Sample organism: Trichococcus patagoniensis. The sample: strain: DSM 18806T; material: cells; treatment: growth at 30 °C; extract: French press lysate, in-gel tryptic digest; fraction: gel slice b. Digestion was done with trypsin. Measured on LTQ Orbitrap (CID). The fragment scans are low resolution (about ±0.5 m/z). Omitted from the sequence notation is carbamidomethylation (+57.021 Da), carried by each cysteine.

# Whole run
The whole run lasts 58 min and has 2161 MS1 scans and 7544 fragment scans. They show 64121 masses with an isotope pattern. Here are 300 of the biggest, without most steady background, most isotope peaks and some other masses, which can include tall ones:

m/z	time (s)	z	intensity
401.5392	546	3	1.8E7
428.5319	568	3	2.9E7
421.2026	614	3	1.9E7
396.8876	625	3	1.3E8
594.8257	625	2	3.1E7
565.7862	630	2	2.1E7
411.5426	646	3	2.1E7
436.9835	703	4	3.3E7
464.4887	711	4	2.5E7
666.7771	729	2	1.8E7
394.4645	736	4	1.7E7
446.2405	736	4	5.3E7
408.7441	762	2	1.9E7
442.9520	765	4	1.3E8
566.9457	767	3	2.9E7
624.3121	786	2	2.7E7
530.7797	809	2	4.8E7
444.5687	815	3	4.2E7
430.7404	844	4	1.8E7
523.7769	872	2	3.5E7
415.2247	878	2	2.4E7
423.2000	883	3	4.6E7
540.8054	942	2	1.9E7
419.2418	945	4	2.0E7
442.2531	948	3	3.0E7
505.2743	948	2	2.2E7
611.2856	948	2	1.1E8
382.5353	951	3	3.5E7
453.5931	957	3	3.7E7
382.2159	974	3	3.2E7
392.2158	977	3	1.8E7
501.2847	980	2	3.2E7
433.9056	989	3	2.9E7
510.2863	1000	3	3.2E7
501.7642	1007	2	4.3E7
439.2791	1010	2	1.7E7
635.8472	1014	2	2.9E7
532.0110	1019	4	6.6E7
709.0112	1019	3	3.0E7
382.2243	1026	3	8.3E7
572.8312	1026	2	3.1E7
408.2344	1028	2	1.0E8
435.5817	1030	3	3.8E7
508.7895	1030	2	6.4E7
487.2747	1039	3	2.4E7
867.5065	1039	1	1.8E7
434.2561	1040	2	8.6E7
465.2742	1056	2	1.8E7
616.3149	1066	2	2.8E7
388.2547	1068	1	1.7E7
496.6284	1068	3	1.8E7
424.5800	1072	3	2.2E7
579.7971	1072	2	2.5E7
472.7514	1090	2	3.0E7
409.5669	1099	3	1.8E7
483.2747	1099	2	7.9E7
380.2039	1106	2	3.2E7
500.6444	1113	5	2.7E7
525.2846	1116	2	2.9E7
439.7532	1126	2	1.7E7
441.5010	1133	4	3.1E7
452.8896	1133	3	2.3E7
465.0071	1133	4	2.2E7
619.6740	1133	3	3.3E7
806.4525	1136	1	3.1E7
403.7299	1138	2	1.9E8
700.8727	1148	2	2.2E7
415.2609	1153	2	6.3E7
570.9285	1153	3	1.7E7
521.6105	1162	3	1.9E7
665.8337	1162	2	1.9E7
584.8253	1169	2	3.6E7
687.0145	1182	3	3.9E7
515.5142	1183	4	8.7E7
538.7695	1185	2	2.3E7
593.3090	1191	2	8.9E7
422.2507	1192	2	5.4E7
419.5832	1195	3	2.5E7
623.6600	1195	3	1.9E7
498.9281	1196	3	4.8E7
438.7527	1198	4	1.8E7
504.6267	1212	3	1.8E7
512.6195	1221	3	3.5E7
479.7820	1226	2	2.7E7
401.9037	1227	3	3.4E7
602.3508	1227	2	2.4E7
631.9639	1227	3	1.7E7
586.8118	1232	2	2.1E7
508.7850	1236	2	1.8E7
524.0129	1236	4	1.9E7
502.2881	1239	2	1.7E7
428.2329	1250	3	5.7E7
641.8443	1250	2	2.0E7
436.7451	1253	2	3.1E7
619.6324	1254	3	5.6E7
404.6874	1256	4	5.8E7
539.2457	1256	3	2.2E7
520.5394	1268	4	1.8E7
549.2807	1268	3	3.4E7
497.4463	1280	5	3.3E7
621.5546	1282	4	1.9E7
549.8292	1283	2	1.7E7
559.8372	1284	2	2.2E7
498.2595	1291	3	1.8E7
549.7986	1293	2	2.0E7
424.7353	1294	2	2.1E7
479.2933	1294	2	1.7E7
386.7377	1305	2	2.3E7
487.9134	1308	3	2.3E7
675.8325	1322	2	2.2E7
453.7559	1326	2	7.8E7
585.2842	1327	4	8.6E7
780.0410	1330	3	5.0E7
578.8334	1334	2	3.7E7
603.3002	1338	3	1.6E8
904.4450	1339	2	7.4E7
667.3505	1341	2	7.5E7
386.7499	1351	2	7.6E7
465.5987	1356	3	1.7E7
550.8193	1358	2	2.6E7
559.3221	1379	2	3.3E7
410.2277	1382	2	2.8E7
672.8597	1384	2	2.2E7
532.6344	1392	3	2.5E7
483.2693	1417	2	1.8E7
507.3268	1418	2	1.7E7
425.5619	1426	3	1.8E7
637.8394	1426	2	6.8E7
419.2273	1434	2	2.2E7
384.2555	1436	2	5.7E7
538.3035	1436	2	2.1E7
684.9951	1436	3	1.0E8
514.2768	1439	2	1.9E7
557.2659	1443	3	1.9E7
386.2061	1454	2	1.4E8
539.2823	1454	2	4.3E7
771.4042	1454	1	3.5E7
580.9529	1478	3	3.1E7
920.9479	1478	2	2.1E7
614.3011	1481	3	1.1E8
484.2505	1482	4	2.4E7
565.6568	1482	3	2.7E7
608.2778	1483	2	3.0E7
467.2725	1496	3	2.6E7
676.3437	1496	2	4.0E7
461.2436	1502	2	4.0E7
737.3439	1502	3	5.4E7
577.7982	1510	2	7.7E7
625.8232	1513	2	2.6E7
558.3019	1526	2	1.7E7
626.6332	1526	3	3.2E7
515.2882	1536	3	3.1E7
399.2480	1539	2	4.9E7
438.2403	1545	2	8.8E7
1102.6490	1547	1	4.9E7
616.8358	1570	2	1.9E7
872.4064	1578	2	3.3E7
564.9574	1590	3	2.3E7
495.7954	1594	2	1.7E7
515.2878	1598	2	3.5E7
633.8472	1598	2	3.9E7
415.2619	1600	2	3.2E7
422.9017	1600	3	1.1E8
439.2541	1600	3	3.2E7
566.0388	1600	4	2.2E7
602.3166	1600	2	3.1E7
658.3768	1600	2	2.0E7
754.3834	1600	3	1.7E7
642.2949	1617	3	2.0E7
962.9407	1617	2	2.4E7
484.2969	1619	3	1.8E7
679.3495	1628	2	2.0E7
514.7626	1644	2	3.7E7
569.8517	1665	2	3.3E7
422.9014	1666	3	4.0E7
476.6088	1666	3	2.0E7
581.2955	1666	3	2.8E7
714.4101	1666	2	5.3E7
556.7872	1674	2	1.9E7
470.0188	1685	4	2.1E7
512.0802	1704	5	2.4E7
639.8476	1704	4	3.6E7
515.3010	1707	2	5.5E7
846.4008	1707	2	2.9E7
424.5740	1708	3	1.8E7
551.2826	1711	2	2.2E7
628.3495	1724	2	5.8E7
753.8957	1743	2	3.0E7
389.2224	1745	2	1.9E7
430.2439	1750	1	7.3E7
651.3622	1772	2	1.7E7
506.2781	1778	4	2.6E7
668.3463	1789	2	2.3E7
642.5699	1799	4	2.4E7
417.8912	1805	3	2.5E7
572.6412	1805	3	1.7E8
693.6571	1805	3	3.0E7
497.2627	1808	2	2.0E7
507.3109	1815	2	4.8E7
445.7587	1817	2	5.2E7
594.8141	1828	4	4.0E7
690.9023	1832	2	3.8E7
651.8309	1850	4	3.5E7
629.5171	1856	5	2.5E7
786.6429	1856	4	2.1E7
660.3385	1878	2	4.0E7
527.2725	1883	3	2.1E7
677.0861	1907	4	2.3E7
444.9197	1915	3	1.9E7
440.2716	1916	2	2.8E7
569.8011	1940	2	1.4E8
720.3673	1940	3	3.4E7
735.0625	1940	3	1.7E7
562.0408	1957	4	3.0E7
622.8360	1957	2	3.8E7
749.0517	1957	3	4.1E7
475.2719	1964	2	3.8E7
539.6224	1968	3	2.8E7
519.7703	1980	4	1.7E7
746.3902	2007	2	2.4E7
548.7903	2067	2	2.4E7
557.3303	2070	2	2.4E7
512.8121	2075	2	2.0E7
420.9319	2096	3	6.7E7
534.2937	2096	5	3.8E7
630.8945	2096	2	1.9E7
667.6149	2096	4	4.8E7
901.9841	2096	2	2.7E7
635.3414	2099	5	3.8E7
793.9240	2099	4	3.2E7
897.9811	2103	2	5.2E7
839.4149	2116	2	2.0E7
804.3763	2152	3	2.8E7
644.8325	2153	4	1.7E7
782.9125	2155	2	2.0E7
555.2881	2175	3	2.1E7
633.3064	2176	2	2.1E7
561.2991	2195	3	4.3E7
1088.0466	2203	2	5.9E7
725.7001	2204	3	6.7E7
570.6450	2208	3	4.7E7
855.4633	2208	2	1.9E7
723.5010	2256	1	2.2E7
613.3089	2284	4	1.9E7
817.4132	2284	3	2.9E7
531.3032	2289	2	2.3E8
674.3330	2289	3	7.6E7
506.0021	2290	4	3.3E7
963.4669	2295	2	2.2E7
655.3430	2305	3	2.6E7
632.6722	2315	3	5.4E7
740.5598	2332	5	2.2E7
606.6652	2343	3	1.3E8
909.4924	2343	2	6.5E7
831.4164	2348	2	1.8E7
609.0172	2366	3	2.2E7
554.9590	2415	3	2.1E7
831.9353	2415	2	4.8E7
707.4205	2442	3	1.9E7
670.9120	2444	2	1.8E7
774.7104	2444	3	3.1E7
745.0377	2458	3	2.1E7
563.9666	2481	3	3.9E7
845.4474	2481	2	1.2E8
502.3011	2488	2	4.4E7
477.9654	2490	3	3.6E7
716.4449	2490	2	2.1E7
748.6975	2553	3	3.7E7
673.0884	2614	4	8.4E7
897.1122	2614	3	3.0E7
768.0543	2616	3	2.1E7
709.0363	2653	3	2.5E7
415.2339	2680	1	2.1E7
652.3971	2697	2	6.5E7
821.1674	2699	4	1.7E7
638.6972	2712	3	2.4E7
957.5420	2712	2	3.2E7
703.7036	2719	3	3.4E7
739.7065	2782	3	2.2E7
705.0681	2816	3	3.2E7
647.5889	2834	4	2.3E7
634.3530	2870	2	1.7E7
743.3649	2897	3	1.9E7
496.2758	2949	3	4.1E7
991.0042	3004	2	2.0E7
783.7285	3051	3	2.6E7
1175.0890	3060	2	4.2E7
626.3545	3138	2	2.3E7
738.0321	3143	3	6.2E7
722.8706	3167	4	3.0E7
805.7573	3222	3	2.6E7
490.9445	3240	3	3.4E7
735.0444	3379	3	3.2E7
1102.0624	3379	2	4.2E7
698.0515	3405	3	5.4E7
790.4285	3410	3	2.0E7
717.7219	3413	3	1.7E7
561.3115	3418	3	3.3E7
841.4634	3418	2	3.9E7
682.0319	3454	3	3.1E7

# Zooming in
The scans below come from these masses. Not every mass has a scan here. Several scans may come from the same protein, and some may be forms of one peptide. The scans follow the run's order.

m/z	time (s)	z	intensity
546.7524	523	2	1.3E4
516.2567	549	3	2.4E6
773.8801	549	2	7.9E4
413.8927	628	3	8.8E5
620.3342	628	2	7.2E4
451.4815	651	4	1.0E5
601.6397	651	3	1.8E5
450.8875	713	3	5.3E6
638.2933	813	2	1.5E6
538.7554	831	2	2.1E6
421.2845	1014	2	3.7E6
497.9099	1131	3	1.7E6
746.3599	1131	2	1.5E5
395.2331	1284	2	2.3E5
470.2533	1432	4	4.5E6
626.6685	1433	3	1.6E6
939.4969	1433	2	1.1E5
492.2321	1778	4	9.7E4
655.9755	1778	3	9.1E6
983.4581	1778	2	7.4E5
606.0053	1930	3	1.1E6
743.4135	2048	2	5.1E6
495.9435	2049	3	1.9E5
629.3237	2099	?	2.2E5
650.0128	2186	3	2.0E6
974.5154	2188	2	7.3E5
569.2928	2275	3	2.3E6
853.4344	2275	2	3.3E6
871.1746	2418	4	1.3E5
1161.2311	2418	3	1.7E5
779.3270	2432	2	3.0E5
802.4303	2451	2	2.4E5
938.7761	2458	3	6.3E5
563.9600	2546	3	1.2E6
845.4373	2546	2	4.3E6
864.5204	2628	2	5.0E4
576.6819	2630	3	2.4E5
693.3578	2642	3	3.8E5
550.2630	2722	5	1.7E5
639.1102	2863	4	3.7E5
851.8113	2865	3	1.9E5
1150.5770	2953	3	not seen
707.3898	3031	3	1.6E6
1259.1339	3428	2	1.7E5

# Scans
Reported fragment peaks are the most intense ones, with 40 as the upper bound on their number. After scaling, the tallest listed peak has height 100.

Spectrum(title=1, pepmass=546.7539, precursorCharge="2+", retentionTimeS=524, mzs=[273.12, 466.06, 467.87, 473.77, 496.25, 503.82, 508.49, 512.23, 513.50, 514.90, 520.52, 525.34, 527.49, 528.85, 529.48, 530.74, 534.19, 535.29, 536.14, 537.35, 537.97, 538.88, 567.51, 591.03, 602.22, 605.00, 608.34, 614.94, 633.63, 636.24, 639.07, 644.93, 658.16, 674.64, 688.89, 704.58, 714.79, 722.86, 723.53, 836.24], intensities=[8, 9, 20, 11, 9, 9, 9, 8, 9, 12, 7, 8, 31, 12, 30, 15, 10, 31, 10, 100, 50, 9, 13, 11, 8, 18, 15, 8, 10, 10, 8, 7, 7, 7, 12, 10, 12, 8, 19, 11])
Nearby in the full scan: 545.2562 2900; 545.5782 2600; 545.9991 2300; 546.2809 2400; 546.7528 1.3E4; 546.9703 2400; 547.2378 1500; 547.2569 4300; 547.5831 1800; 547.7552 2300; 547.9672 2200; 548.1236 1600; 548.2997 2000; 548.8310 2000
Fragment annotation: 537.35 (y4); 608.34 (y5); 723.53 (y6); 537.97 (parent-18^2+)
Top candidate: QQLDADM[+15.9949]QK
Certainty: firm
Protein: ATP-dependent protease ATPase subunit HslU (hslU, A0A2T5IKV0)

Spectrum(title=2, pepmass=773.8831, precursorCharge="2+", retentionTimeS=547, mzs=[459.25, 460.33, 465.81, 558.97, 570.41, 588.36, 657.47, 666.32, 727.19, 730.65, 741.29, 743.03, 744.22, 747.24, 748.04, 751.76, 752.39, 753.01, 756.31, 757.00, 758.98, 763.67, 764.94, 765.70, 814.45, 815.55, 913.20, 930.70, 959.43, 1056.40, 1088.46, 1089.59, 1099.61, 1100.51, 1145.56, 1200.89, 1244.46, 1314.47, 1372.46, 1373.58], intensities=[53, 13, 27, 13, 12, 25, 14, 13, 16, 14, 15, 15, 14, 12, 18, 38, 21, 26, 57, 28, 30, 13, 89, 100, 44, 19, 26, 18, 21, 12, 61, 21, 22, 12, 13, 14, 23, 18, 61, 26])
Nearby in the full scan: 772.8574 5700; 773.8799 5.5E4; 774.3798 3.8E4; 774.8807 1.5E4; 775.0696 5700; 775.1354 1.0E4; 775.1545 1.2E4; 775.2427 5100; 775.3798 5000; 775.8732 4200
Fragment annotation: 459.25 (y4); 588.36 (y5); 930.70 (y8); 465.81 (y8^2+); 558.97 (y10^2+); 666.32 (y12^2+); 730.65 (y13^2+); 959.43 (b9); 1088.46 (b10); 1145.56 (b11); 1244.46 (b12); 1372.46 (b13); 814.45 (y7-17); 1099.61 (y10-17); 657.47 (y12-18^2+); 764.94 (parent-18^2+); 765.70 (parent-17^2+); 460.33 (y4 M+1); 815.55 (y7-17 M+1); 1089.59 (b10 M+1); 1100.51 (y10-17 M+1); 1373.58 (b13 M+1)
Top candidate: SQNTGEVSREGVQR
Certainty: firm
Protein: ATP-dependent protease ATPase subunit HslU (hslU, A0A2T5IKV0)

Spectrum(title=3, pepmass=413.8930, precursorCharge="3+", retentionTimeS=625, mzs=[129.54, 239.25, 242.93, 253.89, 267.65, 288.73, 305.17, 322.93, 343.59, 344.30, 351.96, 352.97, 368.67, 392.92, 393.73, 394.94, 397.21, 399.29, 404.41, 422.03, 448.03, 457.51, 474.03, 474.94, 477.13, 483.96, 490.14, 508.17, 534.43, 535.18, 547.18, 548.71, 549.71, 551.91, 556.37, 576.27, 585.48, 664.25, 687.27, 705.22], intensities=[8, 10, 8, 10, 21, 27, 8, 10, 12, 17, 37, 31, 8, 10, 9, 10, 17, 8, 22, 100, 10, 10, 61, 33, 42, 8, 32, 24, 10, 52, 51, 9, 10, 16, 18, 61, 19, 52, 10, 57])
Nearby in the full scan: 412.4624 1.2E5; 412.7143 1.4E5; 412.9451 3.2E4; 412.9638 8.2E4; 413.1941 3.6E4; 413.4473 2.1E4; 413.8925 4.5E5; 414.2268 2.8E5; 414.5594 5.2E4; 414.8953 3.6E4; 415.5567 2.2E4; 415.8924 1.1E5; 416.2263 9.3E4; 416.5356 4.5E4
Fragment annotation: 477.13 (y4); 239.25 (y4^2+); 576.27 (y5); 288.73 (y5^2+); 705.22 (y6); 551.91 (y10^2+); 322.93 (b3); 422.03 (b4); 535.18 (b5); 664.25 (b6); 490.14 (b9^2+); 547.18 (b10^2+); 687.27 (y6-18); 305.17 (b3-18)
Top candidate: HGQVLEVSKDK
Certainty: firm
Protein: V-type ATP synthase beta chain (atpB, A0A2T5IRH0)

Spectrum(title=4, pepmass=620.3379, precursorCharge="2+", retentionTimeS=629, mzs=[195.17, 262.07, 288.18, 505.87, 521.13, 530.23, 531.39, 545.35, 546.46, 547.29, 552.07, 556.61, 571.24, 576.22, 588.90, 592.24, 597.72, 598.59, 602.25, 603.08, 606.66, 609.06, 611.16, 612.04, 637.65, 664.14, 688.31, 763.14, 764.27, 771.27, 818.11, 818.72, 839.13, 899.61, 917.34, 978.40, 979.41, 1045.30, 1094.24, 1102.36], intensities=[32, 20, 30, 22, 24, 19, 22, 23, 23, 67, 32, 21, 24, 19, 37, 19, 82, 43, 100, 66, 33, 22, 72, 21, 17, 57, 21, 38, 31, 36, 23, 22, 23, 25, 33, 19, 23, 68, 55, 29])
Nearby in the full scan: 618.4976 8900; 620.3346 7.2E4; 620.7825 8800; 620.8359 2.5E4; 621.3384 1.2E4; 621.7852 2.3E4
The same neutral mass as scan 3, at another charge and at about the same time. Recurring here: that scan's b6, b10^2+, y5 and y10^2+.
Fragment annotation: 262.07 (y2); 576.22 (y5); 818.11 (y7); 917.34 (y8); 1045.30 (y9); 1102.36 (y10); 552.07 (y10^2+); 664.14 (b6); 763.14 (b7); 978.40 (b9); 547.29 (b10^2+); 611.16 (parent-18^2+)
Top candidate: HGQVLEVSKDK
Certainty: firm
Protein: V-type ATP synthase beta chain (atpB, A0A2T5IRH0)

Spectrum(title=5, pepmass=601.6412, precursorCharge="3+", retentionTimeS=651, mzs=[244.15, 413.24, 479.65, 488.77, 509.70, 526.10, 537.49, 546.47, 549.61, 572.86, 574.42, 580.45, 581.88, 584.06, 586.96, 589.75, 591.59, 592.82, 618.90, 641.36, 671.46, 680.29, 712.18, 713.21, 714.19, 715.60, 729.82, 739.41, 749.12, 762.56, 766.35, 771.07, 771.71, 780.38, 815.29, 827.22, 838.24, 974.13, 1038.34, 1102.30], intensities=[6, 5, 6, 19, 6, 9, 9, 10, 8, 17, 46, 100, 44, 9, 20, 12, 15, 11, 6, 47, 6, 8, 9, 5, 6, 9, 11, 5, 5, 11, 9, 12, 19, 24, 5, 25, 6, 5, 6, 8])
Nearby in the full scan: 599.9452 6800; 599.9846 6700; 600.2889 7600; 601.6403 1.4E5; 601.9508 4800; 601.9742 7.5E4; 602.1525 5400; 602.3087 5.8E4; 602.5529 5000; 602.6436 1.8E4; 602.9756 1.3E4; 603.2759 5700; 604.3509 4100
Fragment annotation: 244.15 (y2); 488.77 (y8^2+); 546.47 (y9^2+); 581.88 (y10^2+); 549.61 (y14^3+); 413.24 (b3); 526.10 (b4); 641.36 (b5); 712.18 (b6); 827.22 (b7); 974.13 (b8); 1102.30 (b9); 680.29 (b11^2+); 729.82 (b12^2+); 780.38 (b13^2+); 479.65 (y8-18^2+); 572.86 (y10-18^2+); 771.71 (b13-17^2+ or b13-18^2+); 713.21 (b6 M+1)
Top candidate: RQQLDADM[+15.9949]QKEVTPK
Certainty: firm
Protein: ATP-dependent protease ATPase subunit HslU (hslU, A0A2T5IKV0)

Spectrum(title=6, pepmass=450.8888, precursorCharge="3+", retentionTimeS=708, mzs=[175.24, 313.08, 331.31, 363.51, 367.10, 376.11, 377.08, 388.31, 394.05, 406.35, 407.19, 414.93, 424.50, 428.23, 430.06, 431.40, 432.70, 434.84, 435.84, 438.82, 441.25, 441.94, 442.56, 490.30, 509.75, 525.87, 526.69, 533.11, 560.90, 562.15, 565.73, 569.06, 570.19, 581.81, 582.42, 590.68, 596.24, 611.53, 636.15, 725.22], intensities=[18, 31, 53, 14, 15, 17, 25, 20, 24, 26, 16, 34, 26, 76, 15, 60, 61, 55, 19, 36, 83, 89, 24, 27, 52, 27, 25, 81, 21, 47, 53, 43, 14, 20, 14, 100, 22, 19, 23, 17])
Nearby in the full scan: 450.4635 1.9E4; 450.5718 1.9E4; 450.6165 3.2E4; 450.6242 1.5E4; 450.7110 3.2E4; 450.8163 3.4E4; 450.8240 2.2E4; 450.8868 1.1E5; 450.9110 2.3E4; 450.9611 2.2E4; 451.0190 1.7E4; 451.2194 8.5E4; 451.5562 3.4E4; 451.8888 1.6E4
Fragment annotation: no ion series assigned
Top candidate: no confident match

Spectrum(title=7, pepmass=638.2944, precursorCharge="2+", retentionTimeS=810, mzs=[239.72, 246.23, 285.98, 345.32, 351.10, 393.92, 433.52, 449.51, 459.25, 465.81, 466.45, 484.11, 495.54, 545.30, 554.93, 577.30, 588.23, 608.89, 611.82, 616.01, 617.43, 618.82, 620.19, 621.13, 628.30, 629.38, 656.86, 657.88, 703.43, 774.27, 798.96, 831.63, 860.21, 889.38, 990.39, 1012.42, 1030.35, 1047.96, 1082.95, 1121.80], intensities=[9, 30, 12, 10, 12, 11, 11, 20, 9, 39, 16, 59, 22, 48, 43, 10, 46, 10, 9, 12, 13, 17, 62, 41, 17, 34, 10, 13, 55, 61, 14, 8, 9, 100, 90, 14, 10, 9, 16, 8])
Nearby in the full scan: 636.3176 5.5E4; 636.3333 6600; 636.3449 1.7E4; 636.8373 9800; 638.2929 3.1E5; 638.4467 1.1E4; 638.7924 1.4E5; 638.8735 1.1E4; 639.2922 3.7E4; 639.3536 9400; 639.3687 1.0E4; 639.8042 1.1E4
Fragment annotation: 246.23 (y2); 345.32 (y3); 459.25 (y4); 588.23 (y5); 703.43 (y6); 774.27 (y7); 889.38 (y8); 990.39 (y9); 545.30 (y10^2+); 285.98 (b3); 1030.35 (b10); 484.11 (b5-18); 1012.42 (b10-18); 629.38 (parent-18^2+)
Top candidate: EGVTDADENVAR
Certainty: firm
Protein: GTPase Der (der, A0A2T5ILJ8)

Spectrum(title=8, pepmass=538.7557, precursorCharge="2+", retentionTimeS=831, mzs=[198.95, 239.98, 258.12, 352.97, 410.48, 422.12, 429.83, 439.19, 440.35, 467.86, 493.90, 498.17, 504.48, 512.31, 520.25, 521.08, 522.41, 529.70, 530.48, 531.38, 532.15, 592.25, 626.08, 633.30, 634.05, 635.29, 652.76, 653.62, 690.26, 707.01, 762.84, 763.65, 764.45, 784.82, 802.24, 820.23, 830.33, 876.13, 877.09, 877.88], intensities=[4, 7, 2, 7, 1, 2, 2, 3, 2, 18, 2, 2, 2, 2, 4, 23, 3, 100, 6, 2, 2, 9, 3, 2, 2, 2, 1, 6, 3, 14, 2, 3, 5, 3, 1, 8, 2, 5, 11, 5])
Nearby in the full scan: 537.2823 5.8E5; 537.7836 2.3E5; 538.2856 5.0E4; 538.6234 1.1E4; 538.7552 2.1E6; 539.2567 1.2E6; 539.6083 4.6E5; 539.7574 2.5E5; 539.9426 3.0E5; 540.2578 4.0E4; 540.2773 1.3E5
Fragment annotation: 521.08 (y4); 592.25 (y5); 707.01 (y6); 820.23 (y7); 690.26 (y6-17); 239.98 (b2-17); 352.97 (b3-17); 529.70 (parent-18^2+)
Top candidate: QQLDADMQK
Certainty: firm
Protein: ATP-dependent protease ATPase subunit HslU (hslU, A0A2T5IKV0)

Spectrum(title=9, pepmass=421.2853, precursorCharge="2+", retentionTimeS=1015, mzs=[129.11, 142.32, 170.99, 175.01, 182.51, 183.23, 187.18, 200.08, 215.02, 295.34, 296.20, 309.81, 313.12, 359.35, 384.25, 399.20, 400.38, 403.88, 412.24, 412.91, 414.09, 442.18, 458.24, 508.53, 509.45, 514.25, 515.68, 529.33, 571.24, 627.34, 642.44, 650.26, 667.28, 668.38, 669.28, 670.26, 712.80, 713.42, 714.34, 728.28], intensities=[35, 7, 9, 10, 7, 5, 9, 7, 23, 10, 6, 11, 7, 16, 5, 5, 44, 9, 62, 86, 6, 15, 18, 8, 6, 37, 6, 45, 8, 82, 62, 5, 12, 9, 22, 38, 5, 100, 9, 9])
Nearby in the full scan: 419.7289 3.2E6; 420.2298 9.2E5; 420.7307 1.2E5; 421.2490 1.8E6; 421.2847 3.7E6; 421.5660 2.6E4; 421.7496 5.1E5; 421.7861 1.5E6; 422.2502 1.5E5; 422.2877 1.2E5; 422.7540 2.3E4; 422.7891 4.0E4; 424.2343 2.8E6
Fragment annotation: 175.01 (y1); 359.35 (y3); 458.24 (y4); 529.33 (y5); 642.44 (y6); 713.42 (y7); 200.08 (b2); 313.12 (b3); 384.25 (b4); 667.28 (b7); 183.23 (b2-17); 295.34 (b3-18); 650.26 (b7-17); 412.24 (parent-18^2+); 714.34 (y7 M+1)
Top candidate: KAIAVALR
Certainty: firm
Protein: ATP-dependent protease ATPase subunit HslU (hslU, A0A2T5IKV0)

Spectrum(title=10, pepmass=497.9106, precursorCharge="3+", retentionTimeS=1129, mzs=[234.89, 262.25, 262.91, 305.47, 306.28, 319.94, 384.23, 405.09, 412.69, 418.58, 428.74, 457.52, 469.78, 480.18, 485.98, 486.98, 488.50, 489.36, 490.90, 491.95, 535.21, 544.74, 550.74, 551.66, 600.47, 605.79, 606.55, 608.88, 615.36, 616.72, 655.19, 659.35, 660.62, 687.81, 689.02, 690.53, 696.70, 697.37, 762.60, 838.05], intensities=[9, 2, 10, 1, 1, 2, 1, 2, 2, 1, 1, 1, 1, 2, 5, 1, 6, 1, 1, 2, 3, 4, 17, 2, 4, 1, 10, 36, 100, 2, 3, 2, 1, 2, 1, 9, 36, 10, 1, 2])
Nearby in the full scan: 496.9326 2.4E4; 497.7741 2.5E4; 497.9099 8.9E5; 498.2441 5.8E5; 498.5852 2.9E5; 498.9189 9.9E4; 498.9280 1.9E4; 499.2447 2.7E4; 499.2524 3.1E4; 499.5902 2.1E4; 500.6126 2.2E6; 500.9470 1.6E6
Fragment annotation: 405.09 (y3); 655.19 (y5); 550.74 (y9^2+); 615.36 (y10^2+); 696.70 (y11^2+); 262.91 (b2); 687.81 (y11-18^2+); 535.21 (b9-18^2+); 234.89 (a2); 606.55 (y10-18^2+ or y10-17^2+)
Top candidate: VYESTEKYSVMR
Certainty: firm
Protein: GTPase Der (der, A0A2T5ILJ8)

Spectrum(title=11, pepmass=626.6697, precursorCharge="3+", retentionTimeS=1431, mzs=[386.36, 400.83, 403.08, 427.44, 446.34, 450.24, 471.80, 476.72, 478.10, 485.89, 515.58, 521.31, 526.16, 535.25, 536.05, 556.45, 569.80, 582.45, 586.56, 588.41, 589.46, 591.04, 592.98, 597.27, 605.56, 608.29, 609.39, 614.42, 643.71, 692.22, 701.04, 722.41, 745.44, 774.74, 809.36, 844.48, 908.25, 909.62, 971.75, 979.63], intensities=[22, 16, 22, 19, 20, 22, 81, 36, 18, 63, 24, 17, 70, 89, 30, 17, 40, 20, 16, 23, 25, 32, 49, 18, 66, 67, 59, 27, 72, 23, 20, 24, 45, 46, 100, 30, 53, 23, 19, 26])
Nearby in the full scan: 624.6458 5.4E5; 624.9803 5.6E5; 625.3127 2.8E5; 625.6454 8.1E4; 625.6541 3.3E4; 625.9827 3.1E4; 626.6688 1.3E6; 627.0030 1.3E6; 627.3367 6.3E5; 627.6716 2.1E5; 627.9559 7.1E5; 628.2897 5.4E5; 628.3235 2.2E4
Fragment annotation: 478.10 (y4); 592.98 (y5); 722.41 (y6); 809.36 (y7); 908.25 (y8); 979.63 (y9); 586.56 (b5); 450.24 (b8^2+); 485.89 (b9^2+); 535.25 (b10^2+); 386.36 (b11^3+); 643.71 (b12^2+); 701.04 (b13^2+); 774.74 (b14^2+)
Top candidate: FRGKPLSIAVSEDM[+15.9949]VGR
Certainty: firm
Protein: V-type ATP synthase beta chain (atpB, A0A2T5IRH0)

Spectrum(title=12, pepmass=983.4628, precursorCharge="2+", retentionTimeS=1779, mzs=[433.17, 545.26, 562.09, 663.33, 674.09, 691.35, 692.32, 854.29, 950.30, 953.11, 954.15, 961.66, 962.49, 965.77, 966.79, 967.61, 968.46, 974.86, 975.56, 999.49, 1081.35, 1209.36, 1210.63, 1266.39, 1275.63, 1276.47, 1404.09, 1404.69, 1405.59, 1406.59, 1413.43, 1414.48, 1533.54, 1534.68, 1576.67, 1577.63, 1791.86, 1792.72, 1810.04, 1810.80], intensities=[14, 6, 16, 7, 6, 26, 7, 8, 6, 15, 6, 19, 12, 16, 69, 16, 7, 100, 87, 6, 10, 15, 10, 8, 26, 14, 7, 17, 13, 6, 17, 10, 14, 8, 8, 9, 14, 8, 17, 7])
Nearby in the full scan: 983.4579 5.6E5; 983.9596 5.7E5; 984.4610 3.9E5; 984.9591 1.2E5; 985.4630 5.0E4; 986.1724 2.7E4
Fragment annotation: 999.49 (y8); 1275.63 (y10); 1404.69 (y11); 1533.54 (y12); 1810.04 (y14); 433.17 (b3); 562.09 (b4); 691.35 (b5); 854.29 (b6); 1081.35 (b8); 1209.36 (b9); 1266.39 (b10); 1413.43 (b11); 1576.67 (b12); 1791.86 (b14); 545.26 (b4-17); 674.09 (b5-17); 950.30 (b7-17); 663.33 (a5); 974.86 (parent-18^2+); 692.32 (b5 M+1); 1276.47 (y10 M+1); 1405.59 (y11 M+1); 1414.48 (b11 M+1); 1534.68 (y12 M+1); 1577.63 (b12 M+1); 1792.72 (b14 M+1)
Top candidate: RFEEEYINQGFYTNR
Certainty: firm
Protein: V-type ATP synthase beta chain (atpB, A0A2T5IRH0)

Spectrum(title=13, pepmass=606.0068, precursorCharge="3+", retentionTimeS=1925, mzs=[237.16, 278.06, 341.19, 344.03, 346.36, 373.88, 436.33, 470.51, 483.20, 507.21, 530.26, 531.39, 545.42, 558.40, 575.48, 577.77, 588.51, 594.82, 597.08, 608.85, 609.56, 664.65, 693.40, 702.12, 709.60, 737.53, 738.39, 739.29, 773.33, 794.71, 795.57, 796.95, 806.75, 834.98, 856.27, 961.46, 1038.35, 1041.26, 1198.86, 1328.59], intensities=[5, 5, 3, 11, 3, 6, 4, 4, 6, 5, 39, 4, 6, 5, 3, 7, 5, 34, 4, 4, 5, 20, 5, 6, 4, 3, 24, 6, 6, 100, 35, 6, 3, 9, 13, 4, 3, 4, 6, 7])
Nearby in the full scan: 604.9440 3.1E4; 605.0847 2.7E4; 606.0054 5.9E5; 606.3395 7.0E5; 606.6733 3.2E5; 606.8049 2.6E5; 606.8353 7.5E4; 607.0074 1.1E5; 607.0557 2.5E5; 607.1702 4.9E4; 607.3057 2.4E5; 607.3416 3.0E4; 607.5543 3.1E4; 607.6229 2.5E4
Fragment annotation: 1328.59 (y13); 664.65 (y13^2+); 794.71 (y15^2+); 530.26 (y15^3+); 341.19 (b3); 856.27 (b8); 737.53 (b7-18); 738.39 (y14^2+ or b7-17)
Top candidate: NILM[+15.9949]IGPTGVGKTELTR
Certainty: good
Protein: ATP-dependent protease ATPase subunit HslU (hslU, A0A2T5IKV0)

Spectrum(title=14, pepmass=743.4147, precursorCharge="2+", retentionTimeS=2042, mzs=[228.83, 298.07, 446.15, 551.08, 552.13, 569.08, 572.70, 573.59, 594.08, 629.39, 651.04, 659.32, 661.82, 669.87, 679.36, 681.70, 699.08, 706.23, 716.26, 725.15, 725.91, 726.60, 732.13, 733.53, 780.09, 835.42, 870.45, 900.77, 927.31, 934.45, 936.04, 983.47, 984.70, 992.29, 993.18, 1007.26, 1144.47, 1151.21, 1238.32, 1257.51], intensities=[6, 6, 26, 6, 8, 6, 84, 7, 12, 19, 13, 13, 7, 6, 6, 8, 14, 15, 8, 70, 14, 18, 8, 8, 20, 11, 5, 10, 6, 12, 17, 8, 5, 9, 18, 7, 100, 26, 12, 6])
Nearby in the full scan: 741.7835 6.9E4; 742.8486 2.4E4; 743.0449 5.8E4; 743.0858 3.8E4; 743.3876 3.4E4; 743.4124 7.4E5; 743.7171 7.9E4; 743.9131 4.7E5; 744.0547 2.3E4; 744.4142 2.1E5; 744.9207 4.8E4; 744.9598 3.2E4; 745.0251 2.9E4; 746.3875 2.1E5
Fragment annotation: 706.23 (y7); 835.42 (y8); 934.45 (y9); 1144.47 (y11); 572.70 (y11^2+); 1257.51 (y12); 629.39 (y12^2+); 228.83 (b2); 552.13 (b5); 651.04 (b6); 780.09 (b7); 1151.21 (b11); 1238.32 (b12)
Top candidate: DILPIVEGSQVSTK
Certainty: firm
Protein: ATP-dependent protease ATPase subunit HslU (hslU, A0A2T5IKV0)

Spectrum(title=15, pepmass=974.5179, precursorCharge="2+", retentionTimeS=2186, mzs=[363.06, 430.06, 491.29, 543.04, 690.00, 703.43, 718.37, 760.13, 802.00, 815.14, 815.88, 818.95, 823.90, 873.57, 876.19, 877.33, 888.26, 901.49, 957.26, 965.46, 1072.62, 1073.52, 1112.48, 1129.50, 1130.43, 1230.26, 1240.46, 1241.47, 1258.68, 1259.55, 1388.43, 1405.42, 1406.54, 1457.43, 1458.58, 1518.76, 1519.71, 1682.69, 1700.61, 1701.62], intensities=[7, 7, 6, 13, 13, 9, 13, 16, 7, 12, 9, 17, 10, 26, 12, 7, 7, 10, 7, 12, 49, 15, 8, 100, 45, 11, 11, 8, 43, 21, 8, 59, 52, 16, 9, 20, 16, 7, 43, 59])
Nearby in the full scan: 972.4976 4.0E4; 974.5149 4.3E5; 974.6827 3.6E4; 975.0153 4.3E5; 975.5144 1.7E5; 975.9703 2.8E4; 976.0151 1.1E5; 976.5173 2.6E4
Fragment annotation: 363.06 (y3); 491.29 (y4); 718.37 (y6); 888.26 (y8); 1072.62 (y10); 1129.50 (y11); 1258.68 (y12); 1405.42 (y13); 703.43 (y13^2+); 1518.76 (y14); 760.13 (y14^2+); 823.90 (y15^2+); 873.57 (y16^2+); 430.06 (b4); 543.04 (b5); 690.00 (b6); 818.95 (b7); 876.19 (b8); 1230.26 (b12); 1457.43 (b14); 1700.61 (b16); 901.49 (b17^2+); 957.26 (y9-18); 1112.48 (y11-17); 1240.46 (y12-18); 1388.43 (y13-17); 802.00 (b7-17); 1682.69 (b16-18); 965.46 (parent-18^2+); 877.33 (b8 M+1); 1073.52 (y10 M+1); 1130.43 (y11 M+1); 1259.55 (y12 M+1); 1406.54 (y13 M+1); 1458.58 (b14 M+1); 1519.71 (y14 M+1)
Top candidate: AMVQIFEGPSGINIKDTK
Certainty: firm
Protein: V-type ATP synthase beta chain (atpB, A0A2T5IRH0)

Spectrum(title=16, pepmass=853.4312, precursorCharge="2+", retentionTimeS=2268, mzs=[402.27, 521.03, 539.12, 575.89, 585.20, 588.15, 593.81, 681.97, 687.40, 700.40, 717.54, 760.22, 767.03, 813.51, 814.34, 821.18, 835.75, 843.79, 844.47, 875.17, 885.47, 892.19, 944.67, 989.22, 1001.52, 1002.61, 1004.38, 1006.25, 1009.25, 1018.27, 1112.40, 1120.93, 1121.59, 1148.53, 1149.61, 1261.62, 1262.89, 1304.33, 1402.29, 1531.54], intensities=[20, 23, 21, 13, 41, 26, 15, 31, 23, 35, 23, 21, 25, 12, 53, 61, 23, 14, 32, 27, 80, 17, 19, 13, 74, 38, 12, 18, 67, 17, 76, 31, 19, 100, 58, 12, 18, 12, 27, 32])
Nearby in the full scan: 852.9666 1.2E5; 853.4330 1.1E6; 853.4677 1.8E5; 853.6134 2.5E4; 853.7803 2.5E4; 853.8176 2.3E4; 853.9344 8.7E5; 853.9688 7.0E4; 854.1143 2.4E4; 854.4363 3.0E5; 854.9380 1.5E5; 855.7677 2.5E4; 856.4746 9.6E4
Fragment annotation: 585.20 (y5); 700.40 (y6); 814.34 (y7); 885.47 (y8); 1112.40 (y10); 760.22 (y13^2+); 821.18 (b7); 892.19 (b8); 1006.25 (b9); 1121.59 (b10); 1531.54 (b14); 875.17 (b8-17); 989.22 (b9-17); 844.47 (parent-18^2+)
Top candidate: SVM[+15.9949]FINLANDPAIER
Certainty: firm
Protein: V-type ATP synthase beta chain (atpB, A0A2T5IRH0)

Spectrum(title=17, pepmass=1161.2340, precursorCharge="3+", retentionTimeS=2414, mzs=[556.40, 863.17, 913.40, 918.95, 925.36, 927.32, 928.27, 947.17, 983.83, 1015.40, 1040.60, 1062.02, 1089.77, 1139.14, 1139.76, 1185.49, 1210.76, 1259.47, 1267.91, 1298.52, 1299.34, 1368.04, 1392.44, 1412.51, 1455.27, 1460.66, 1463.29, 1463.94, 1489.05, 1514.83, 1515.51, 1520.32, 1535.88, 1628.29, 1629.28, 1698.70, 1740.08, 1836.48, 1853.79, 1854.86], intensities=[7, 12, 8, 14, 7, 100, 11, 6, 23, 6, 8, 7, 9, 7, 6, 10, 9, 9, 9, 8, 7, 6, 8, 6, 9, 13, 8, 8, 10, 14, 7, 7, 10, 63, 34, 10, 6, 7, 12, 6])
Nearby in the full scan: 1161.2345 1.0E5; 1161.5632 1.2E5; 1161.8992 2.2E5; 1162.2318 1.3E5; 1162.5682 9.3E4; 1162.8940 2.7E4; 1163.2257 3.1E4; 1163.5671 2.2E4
Fragment annotation: 556.40 (y5); 925.36 (y9); 1853.79 (y17); 927.32 (y17^2+); 983.83 (y18^2+); 1040.60 (y19^2+); 1210.76 (y23^2+); 1267.91 (y24^2+); 947.17 (b9); 1515.51 (b15); 863.17 (b17^2+); 1463.94 (b28^2+); 1298.52 (b25-18^2+); 1259.47 (y24-18^2+ or y24-17^2+)
Top candidate: VFDGM[+15.9949]GNPIDGGPEIIPEM[+15.9949]NLDVNGQAINPVAR
Certainty: good
Protein: V-type ATP synthase beta chain (atpB, A0A2T5IRH0)

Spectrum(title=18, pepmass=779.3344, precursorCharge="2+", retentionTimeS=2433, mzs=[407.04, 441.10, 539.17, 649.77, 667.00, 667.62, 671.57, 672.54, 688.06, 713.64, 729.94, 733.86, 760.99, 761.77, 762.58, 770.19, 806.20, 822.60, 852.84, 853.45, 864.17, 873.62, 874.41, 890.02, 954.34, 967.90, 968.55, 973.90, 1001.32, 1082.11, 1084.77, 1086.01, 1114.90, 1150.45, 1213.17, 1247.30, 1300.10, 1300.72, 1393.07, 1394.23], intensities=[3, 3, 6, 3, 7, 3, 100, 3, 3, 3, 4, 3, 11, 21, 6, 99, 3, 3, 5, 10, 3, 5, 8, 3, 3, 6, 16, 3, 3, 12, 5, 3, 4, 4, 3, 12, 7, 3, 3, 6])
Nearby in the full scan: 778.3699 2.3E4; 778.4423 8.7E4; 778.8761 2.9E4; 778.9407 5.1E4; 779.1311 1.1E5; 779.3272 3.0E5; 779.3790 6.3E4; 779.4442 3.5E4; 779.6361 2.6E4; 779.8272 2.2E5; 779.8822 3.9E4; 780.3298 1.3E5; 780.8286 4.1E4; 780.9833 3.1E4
Fragment annotation: 539.17 (y4); 667.00 (y5); 853.45 (y6); 968.55 (y7); 1082.11 (y8); 407.04 (y3-18); 688.06 (b6-17); 1001.32 (b8-18); 1247.30 (b10-17); 1394.23 (b11-17); 770.19 (parent-18^2+)
Top candidate: QESMNDWQNMFK
Certainty: firm
Protein: ATP-dependent protease ATPase subunit HslU (hslU, A0A2T5IKV0)

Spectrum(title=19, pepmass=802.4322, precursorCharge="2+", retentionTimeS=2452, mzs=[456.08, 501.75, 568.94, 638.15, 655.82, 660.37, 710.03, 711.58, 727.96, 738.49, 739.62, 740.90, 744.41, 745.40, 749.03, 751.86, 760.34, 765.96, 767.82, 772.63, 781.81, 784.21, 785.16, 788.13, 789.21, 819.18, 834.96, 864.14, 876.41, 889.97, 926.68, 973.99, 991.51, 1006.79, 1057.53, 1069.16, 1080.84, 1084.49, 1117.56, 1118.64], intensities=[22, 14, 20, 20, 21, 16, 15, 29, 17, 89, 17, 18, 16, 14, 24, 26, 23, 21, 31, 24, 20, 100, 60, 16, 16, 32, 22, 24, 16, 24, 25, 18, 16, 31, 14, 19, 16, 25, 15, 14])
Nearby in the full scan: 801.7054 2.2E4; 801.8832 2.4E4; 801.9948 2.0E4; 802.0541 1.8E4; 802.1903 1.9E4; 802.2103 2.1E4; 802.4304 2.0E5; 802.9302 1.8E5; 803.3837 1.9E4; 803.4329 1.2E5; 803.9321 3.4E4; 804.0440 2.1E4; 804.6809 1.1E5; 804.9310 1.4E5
Fragment annotation: 819.18 (b7); 876.41 (b8); 1117.56 (b11)
Top candidate: AMVQIFEGPSGINIK
Certainty: tentative
Protein: V-type ATP synthase beta chain (atpB, A0A2T5IRH0), if the peptide is right

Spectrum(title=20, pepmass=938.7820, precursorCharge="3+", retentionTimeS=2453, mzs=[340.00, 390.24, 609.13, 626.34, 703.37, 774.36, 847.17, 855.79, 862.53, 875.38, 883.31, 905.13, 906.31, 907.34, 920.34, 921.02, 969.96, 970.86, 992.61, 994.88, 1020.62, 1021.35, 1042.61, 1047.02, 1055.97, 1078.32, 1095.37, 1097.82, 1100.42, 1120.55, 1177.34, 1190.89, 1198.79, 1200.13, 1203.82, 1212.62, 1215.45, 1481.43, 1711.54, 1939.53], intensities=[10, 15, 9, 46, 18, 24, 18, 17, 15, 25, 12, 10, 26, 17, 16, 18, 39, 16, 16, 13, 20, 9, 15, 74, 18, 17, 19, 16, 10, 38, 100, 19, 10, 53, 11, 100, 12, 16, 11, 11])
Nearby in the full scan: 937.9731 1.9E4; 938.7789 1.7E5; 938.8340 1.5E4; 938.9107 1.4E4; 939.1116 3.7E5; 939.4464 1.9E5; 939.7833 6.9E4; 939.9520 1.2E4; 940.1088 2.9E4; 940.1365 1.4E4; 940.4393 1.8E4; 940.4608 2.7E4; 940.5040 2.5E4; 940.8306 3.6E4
Fragment annotation: 390.24 (y3); 703.37 (y6); 774.36 (y7); 875.38 (y8); 1095.37 (y19^2+); 1200.13 (y21^2+); 626.34 (b6); 921.02 (b16^2+); 969.96 (b17^2+); 1021.35 (b18^2+); 1120.55 (b20^2+); 1177.34 (b21^2+); 1212.62 (b22^2+); 1215.45 (y11-17)
Top candidate: NLGMPLPENQEEETEEVTAEIAQSR
Certainty: good
Protein: ATP-dependent protease ATPase subunit HslU (hslU, A0A2T5IKV0)

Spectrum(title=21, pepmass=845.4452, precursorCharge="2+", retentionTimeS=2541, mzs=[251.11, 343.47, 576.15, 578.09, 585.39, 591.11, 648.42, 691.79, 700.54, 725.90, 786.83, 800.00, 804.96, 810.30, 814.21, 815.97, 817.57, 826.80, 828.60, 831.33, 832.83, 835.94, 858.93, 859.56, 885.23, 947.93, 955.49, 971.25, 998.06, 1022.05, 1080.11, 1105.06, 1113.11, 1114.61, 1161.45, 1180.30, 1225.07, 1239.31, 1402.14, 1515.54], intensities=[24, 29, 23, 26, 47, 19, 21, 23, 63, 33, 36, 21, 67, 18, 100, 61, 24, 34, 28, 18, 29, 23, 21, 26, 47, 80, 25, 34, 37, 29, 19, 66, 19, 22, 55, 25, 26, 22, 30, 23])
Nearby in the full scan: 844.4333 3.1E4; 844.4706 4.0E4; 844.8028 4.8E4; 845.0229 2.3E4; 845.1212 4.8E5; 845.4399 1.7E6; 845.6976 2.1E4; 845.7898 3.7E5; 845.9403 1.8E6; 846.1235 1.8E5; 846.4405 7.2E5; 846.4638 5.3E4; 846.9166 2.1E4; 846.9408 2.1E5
Against scan 16, this peptide measures about 15.97 Da lighter. The peaks in common include that scan's y5, y7 and y8. Moved by the same mass: scan 16's b14 to 1515.54.
Fragment annotation: 585.39 (y5); 814.21 (y7); 885.23 (y8); 998.06 (y9); 578.09 (b5); 1515.54 (b14)
Top candidate: SVMFINLANDPAIER
Certainty: good
Protein: V-type ATP synthase beta chain (atpB, A0A2T5IRH0)

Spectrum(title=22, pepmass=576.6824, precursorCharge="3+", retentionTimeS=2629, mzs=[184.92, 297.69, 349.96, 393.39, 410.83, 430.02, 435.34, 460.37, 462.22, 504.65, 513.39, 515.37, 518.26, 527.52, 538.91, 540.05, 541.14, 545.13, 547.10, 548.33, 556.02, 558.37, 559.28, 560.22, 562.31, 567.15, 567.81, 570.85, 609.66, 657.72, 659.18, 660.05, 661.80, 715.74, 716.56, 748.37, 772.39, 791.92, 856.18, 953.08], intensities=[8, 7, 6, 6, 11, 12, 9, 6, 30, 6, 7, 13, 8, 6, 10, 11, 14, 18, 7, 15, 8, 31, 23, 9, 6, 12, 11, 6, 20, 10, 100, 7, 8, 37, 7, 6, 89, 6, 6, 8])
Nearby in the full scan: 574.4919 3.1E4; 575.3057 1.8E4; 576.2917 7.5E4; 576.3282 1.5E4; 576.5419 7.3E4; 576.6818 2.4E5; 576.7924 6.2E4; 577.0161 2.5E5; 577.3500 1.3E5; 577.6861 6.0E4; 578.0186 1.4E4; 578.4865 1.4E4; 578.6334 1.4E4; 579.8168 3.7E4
Fragment annotation: 545.13 (y10^2+); 609.66 (y11^2+); 659.18 (y12^2+); 715.74 (y13^2+); 772.39 (y14^2+); 515.37 (y14^3+); 184.92 (b2); 527.52 (b10^2+); 393.39 (b4-18); 518.26 (b10-18^2+); 570.85 (parent-18^3+)
Top candidate: LALLVEAPFVKVEATK
Certainty: good
Protein: ATP-dependent protease ATPase subunit HslU (hslU, A0A2T5IKV0)

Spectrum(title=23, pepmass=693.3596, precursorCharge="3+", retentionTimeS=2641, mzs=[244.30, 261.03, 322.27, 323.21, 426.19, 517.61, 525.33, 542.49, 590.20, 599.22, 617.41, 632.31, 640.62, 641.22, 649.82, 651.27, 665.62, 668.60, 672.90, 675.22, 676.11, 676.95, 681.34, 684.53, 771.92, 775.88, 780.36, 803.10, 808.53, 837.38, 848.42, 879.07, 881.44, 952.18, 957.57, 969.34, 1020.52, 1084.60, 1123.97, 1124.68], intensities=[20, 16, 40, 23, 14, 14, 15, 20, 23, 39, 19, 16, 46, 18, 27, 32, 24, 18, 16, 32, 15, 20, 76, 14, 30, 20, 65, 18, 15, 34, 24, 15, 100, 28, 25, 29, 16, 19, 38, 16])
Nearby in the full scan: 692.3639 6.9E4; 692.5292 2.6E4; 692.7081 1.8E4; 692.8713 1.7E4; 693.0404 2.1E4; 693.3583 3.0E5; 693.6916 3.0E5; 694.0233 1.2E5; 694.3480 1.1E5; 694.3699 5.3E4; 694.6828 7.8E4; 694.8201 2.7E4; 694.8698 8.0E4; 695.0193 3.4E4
Fragment annotation: 651.27 (y5); 780.36 (y6); 881.44 (y7); 1084.60 (b9); 599.22 (b10^2+); 649.82 (b11^2+); 771.92 (b13^2+)
Top candidate: FPIRVELNDLTEDDFVR
Certainty: firm
Protein: ATP-dependent protease ATPase subunit HslU (hslU, A0A2T5IKV0)

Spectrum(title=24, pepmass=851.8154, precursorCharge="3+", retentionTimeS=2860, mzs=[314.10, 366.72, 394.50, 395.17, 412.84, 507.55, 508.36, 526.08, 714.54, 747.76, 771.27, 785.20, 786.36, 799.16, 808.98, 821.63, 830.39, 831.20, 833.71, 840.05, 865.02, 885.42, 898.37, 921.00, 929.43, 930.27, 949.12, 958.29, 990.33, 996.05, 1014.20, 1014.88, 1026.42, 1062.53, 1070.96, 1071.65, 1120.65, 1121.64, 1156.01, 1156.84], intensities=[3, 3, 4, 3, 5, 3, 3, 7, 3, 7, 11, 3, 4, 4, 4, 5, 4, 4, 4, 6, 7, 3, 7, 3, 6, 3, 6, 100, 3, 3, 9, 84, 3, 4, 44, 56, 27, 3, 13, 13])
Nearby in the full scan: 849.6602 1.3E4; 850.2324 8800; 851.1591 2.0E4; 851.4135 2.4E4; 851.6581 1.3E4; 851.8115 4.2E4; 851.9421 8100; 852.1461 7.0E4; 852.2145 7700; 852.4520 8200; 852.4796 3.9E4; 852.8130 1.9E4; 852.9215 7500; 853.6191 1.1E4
Fragment annotation: 785.20 (y6); 898.37 (y7); 1026.42 (y8); 865.02 (y15^2+); 929.43 (y16^2+); 958.29 (y17^2+); 1014.88 (y18^2+); 1070.96 (y19^2+); 1120.65 (y20^2+); 1156.01 (y21^2+); 771.27 (y21^3+); 314.10 (b3); 526.08 (b5)
Top candidate: ELAVILGESALSKTDKLYVQFTK
Certainty: firm
Protein: V-type ATP synthase beta chain (atpB, A0A2T5IRH0)

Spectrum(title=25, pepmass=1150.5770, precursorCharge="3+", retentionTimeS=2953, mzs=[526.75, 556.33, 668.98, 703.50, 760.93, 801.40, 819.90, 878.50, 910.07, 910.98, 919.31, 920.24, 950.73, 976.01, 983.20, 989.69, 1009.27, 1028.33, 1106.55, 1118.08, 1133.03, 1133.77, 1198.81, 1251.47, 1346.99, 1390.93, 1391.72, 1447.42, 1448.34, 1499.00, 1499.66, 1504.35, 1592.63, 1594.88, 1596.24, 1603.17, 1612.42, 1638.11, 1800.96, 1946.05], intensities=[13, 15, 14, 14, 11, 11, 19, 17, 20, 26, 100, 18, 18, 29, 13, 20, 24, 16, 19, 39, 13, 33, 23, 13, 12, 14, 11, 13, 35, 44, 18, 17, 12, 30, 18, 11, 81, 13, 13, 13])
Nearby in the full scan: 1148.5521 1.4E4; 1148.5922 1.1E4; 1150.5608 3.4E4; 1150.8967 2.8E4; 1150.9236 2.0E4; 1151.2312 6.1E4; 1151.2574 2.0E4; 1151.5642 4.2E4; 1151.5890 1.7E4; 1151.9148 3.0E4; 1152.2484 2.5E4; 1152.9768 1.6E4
Fragment annotation: 556.33 (y5); 919.31 (y17^2+); 976.01 (y18^2+); 1499.66 (b15); 1390.93 (b27^2+); 1603.17 (b31^2+); 1638.11 (b32^2+); 801.40 (b8-17); 1028.33 (b10-18); 1594.88 (y15-17 or b16-18)
Top candidate: VFDGMGNPIDGGPEIIPEMNLDVNGQAINPVAR
Certainty: tentative
Protein: V-type ATP synthase beta chain (atpB, A0A2T5IRH0), if the peptide is right

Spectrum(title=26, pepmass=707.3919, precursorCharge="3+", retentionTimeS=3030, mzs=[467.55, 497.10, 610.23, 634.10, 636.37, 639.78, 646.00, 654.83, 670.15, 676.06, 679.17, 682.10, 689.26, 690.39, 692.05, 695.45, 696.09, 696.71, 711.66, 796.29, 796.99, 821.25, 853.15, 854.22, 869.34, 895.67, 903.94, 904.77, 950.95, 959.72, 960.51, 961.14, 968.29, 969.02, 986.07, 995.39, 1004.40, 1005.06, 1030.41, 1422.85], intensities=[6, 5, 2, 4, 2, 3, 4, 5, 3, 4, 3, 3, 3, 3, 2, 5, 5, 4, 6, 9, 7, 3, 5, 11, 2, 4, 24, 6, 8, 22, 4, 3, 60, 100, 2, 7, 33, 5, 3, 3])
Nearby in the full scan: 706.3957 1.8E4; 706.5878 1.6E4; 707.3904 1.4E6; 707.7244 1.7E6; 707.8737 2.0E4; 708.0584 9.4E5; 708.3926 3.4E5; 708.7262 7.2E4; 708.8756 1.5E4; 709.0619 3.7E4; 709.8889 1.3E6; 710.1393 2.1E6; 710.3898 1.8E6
Fragment annotation: 654.83 (y11^2+); 711.66 (y12^2+); 796.29 (y14^2+); 903.94 (y16^2+); 968.29 (y17^2+); 1004.40 (y18^2+); 959.72 (y17-18^2+ or b9)
Top candidate: LAETNGIIFIDEIDKITSK
Certainty: firm
Protein: ATP-dependent protease ATPase subunit HslU (hslU, A0A2T5IKV0)

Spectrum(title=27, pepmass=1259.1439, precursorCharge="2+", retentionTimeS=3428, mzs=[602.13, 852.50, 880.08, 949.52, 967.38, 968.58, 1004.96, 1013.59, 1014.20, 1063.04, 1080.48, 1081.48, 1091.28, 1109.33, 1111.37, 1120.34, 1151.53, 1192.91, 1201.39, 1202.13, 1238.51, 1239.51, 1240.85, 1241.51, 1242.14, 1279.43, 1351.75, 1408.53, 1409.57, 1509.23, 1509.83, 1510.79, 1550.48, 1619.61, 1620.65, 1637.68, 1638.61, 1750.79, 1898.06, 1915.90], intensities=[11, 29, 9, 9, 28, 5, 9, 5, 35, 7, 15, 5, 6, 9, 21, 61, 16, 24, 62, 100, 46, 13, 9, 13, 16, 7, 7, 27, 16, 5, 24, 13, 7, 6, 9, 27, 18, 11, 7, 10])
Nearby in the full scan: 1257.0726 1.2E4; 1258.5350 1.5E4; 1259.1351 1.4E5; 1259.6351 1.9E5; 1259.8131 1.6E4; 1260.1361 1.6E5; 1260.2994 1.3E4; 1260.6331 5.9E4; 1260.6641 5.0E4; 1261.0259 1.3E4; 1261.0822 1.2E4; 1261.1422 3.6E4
Fragment annotation: 852.50 (y7); 967.38 (y8); 1080.48 (y9); 1151.53 (y10); 1238.51 (y11); 1351.75 (y12); 1408.53 (y13); 1509.83 (y14); 1637.68 (y15); 1750.79 (y16); 1898.06 (y17); 1014.20 (y18^2+); 1120.34 (y20^2+); 1201.39 (y21^2+); 880.08 (b7); 1109.33 (b9); 1279.43 (b11); 1550.48 (b14); 1915.90 (b17); 1619.61 (y15-18); 1620.65 (y15-17); 1004.96 (y18-18^2+); 1091.28 (b9-18); 602.13 (y5 or b5-18); 1081.48 (y9 M+1); 1239.51 (y11 M+1); 1409.57 (y13 M+1); 1510.79 (y14 M+1); 1638.61 (y15 M+1)
Top candidate: DYPDEFIQTGISAIDHLNTLVR
Certainty: firm
Protein: V-type ATP synthase beta chain (atpB, A0A2T5IRH0)

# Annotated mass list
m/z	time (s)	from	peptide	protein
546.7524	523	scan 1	QQLDADM[+15.9949]QK	hslU
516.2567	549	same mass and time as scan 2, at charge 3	SQNTGEVSREGVQR	hslU
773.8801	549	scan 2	SQNTGEVSREGVQR	hslU
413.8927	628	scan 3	HGQVLEVSKDK	atpB
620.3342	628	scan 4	HGQVLEVSKDK	atpB
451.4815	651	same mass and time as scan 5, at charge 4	RQQLDADM[+15.9949]QKEVTPK	hslU
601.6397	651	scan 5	RQQLDADM[+15.9949]QKEVTPK	hslU
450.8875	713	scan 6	not assigned	-
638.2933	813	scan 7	EGVTDADENVAR	der
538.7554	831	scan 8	QQLDADMQK	hslU
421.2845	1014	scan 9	KAIAVALR	hslU
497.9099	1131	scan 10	VYESTEKYSVMR	der
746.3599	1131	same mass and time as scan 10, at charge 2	VYESTEKYSVMR	der
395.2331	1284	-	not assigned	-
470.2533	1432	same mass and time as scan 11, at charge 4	FRGKPLSIAVSEDM[+15.9949]VGR	atpB
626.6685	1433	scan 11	FRGKPLSIAVSEDM[+15.9949]VGR	atpB
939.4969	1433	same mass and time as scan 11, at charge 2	FRGKPLSIAVSEDM[+15.9949]VGR	atpB
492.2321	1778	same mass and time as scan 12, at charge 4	RFEEEYINQGFYTNR	atpB
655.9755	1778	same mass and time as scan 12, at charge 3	RFEEEYINQGFYTNR	atpB
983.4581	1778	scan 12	RFEEEYINQGFYTNR	atpB
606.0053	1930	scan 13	NILM[+15.9949]IGPTGVGKTELTR	hslU
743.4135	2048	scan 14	DILPIVEGSQVSTK	hslU
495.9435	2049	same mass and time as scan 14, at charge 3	DILPIVEGSQVSTK	hslU
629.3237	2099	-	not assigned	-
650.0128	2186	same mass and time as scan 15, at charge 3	AMVQIFEGPSGINIKDTK	atpB
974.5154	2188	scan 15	AMVQIFEGPSGINIKDTK	atpB
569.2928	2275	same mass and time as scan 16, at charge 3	SVM[+15.9949]FINLANDPAIER	atpB
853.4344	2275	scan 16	SVM[+15.9949]FINLANDPAIER	atpB
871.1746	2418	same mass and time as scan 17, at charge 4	VFDGM[+15.9949]GNPIDGGPEIIPEM[+15.9949]NLDVNGQAINPVAR	atpB
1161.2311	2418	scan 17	VFDGM[+15.9949]GNPIDGGPEIIPEM[+15.9949]NLDVNGQAINPVAR	atpB
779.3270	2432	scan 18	QESMNDWQNMFK	hslU
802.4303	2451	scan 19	AMVQIFEGPSGINIK (uncertain)	atpB, if the peptide is right
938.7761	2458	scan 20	NLGMPLPENQEEETEEVTAEIAQSR	hslU
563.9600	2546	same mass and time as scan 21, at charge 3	SVMFINLANDPAIER	atpB
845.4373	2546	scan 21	SVMFINLANDPAIER	atpB
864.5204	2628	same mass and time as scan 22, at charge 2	LALLVEAPFVKVEATK	hslU
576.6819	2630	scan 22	LALLVEAPFVKVEATK	hslU
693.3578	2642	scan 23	FPIRVELNDLTEDDFVR	hslU
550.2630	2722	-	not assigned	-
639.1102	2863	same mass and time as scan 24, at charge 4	ELAVILGESALSKTDKLYVQFTK	atpB
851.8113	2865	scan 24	ELAVILGESALSKTDKLYVQFTK	atpB
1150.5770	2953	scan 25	VFDGMGNPIDGGPEIIPEMNLDVNGQAINPVAR (uncertain)	atpB, if the peptide is right
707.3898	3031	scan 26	LAETNGIIFIDEIDKITSK	hslU
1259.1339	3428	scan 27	DYPDEFIQTGISAIDHLNTLVR	atpB

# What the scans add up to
- Scans 1, 2, 5, 8, 9, 13, 14, 18, 20, 22, 23 and 26: 11 peptides of ATP-dependent protease ATPase subunit HslU (hslU, A0A2T5IKV0). These scans cover residues 28-35, 40-71, 73-88, 149-185, 273-319 and 352-368 of its 469 residues.
- Scans 3, 4, 11, 12, 15, 16, 17, 21, 24 and 27: 8 peptides of V-type ATP synthase beta chain (atpB, A0A2T5IRH0). These scans cover residues 41-69, 72-143, 207-221 and 384-421 of its 458 residues. Scans 19 and 25 may belong here too.
- Scans 7 and 10: 2 peptides of GTPase Der (der, A0A2T5ILJ8). These scans cover residues 94-105 and 240-251 of its 437 residues.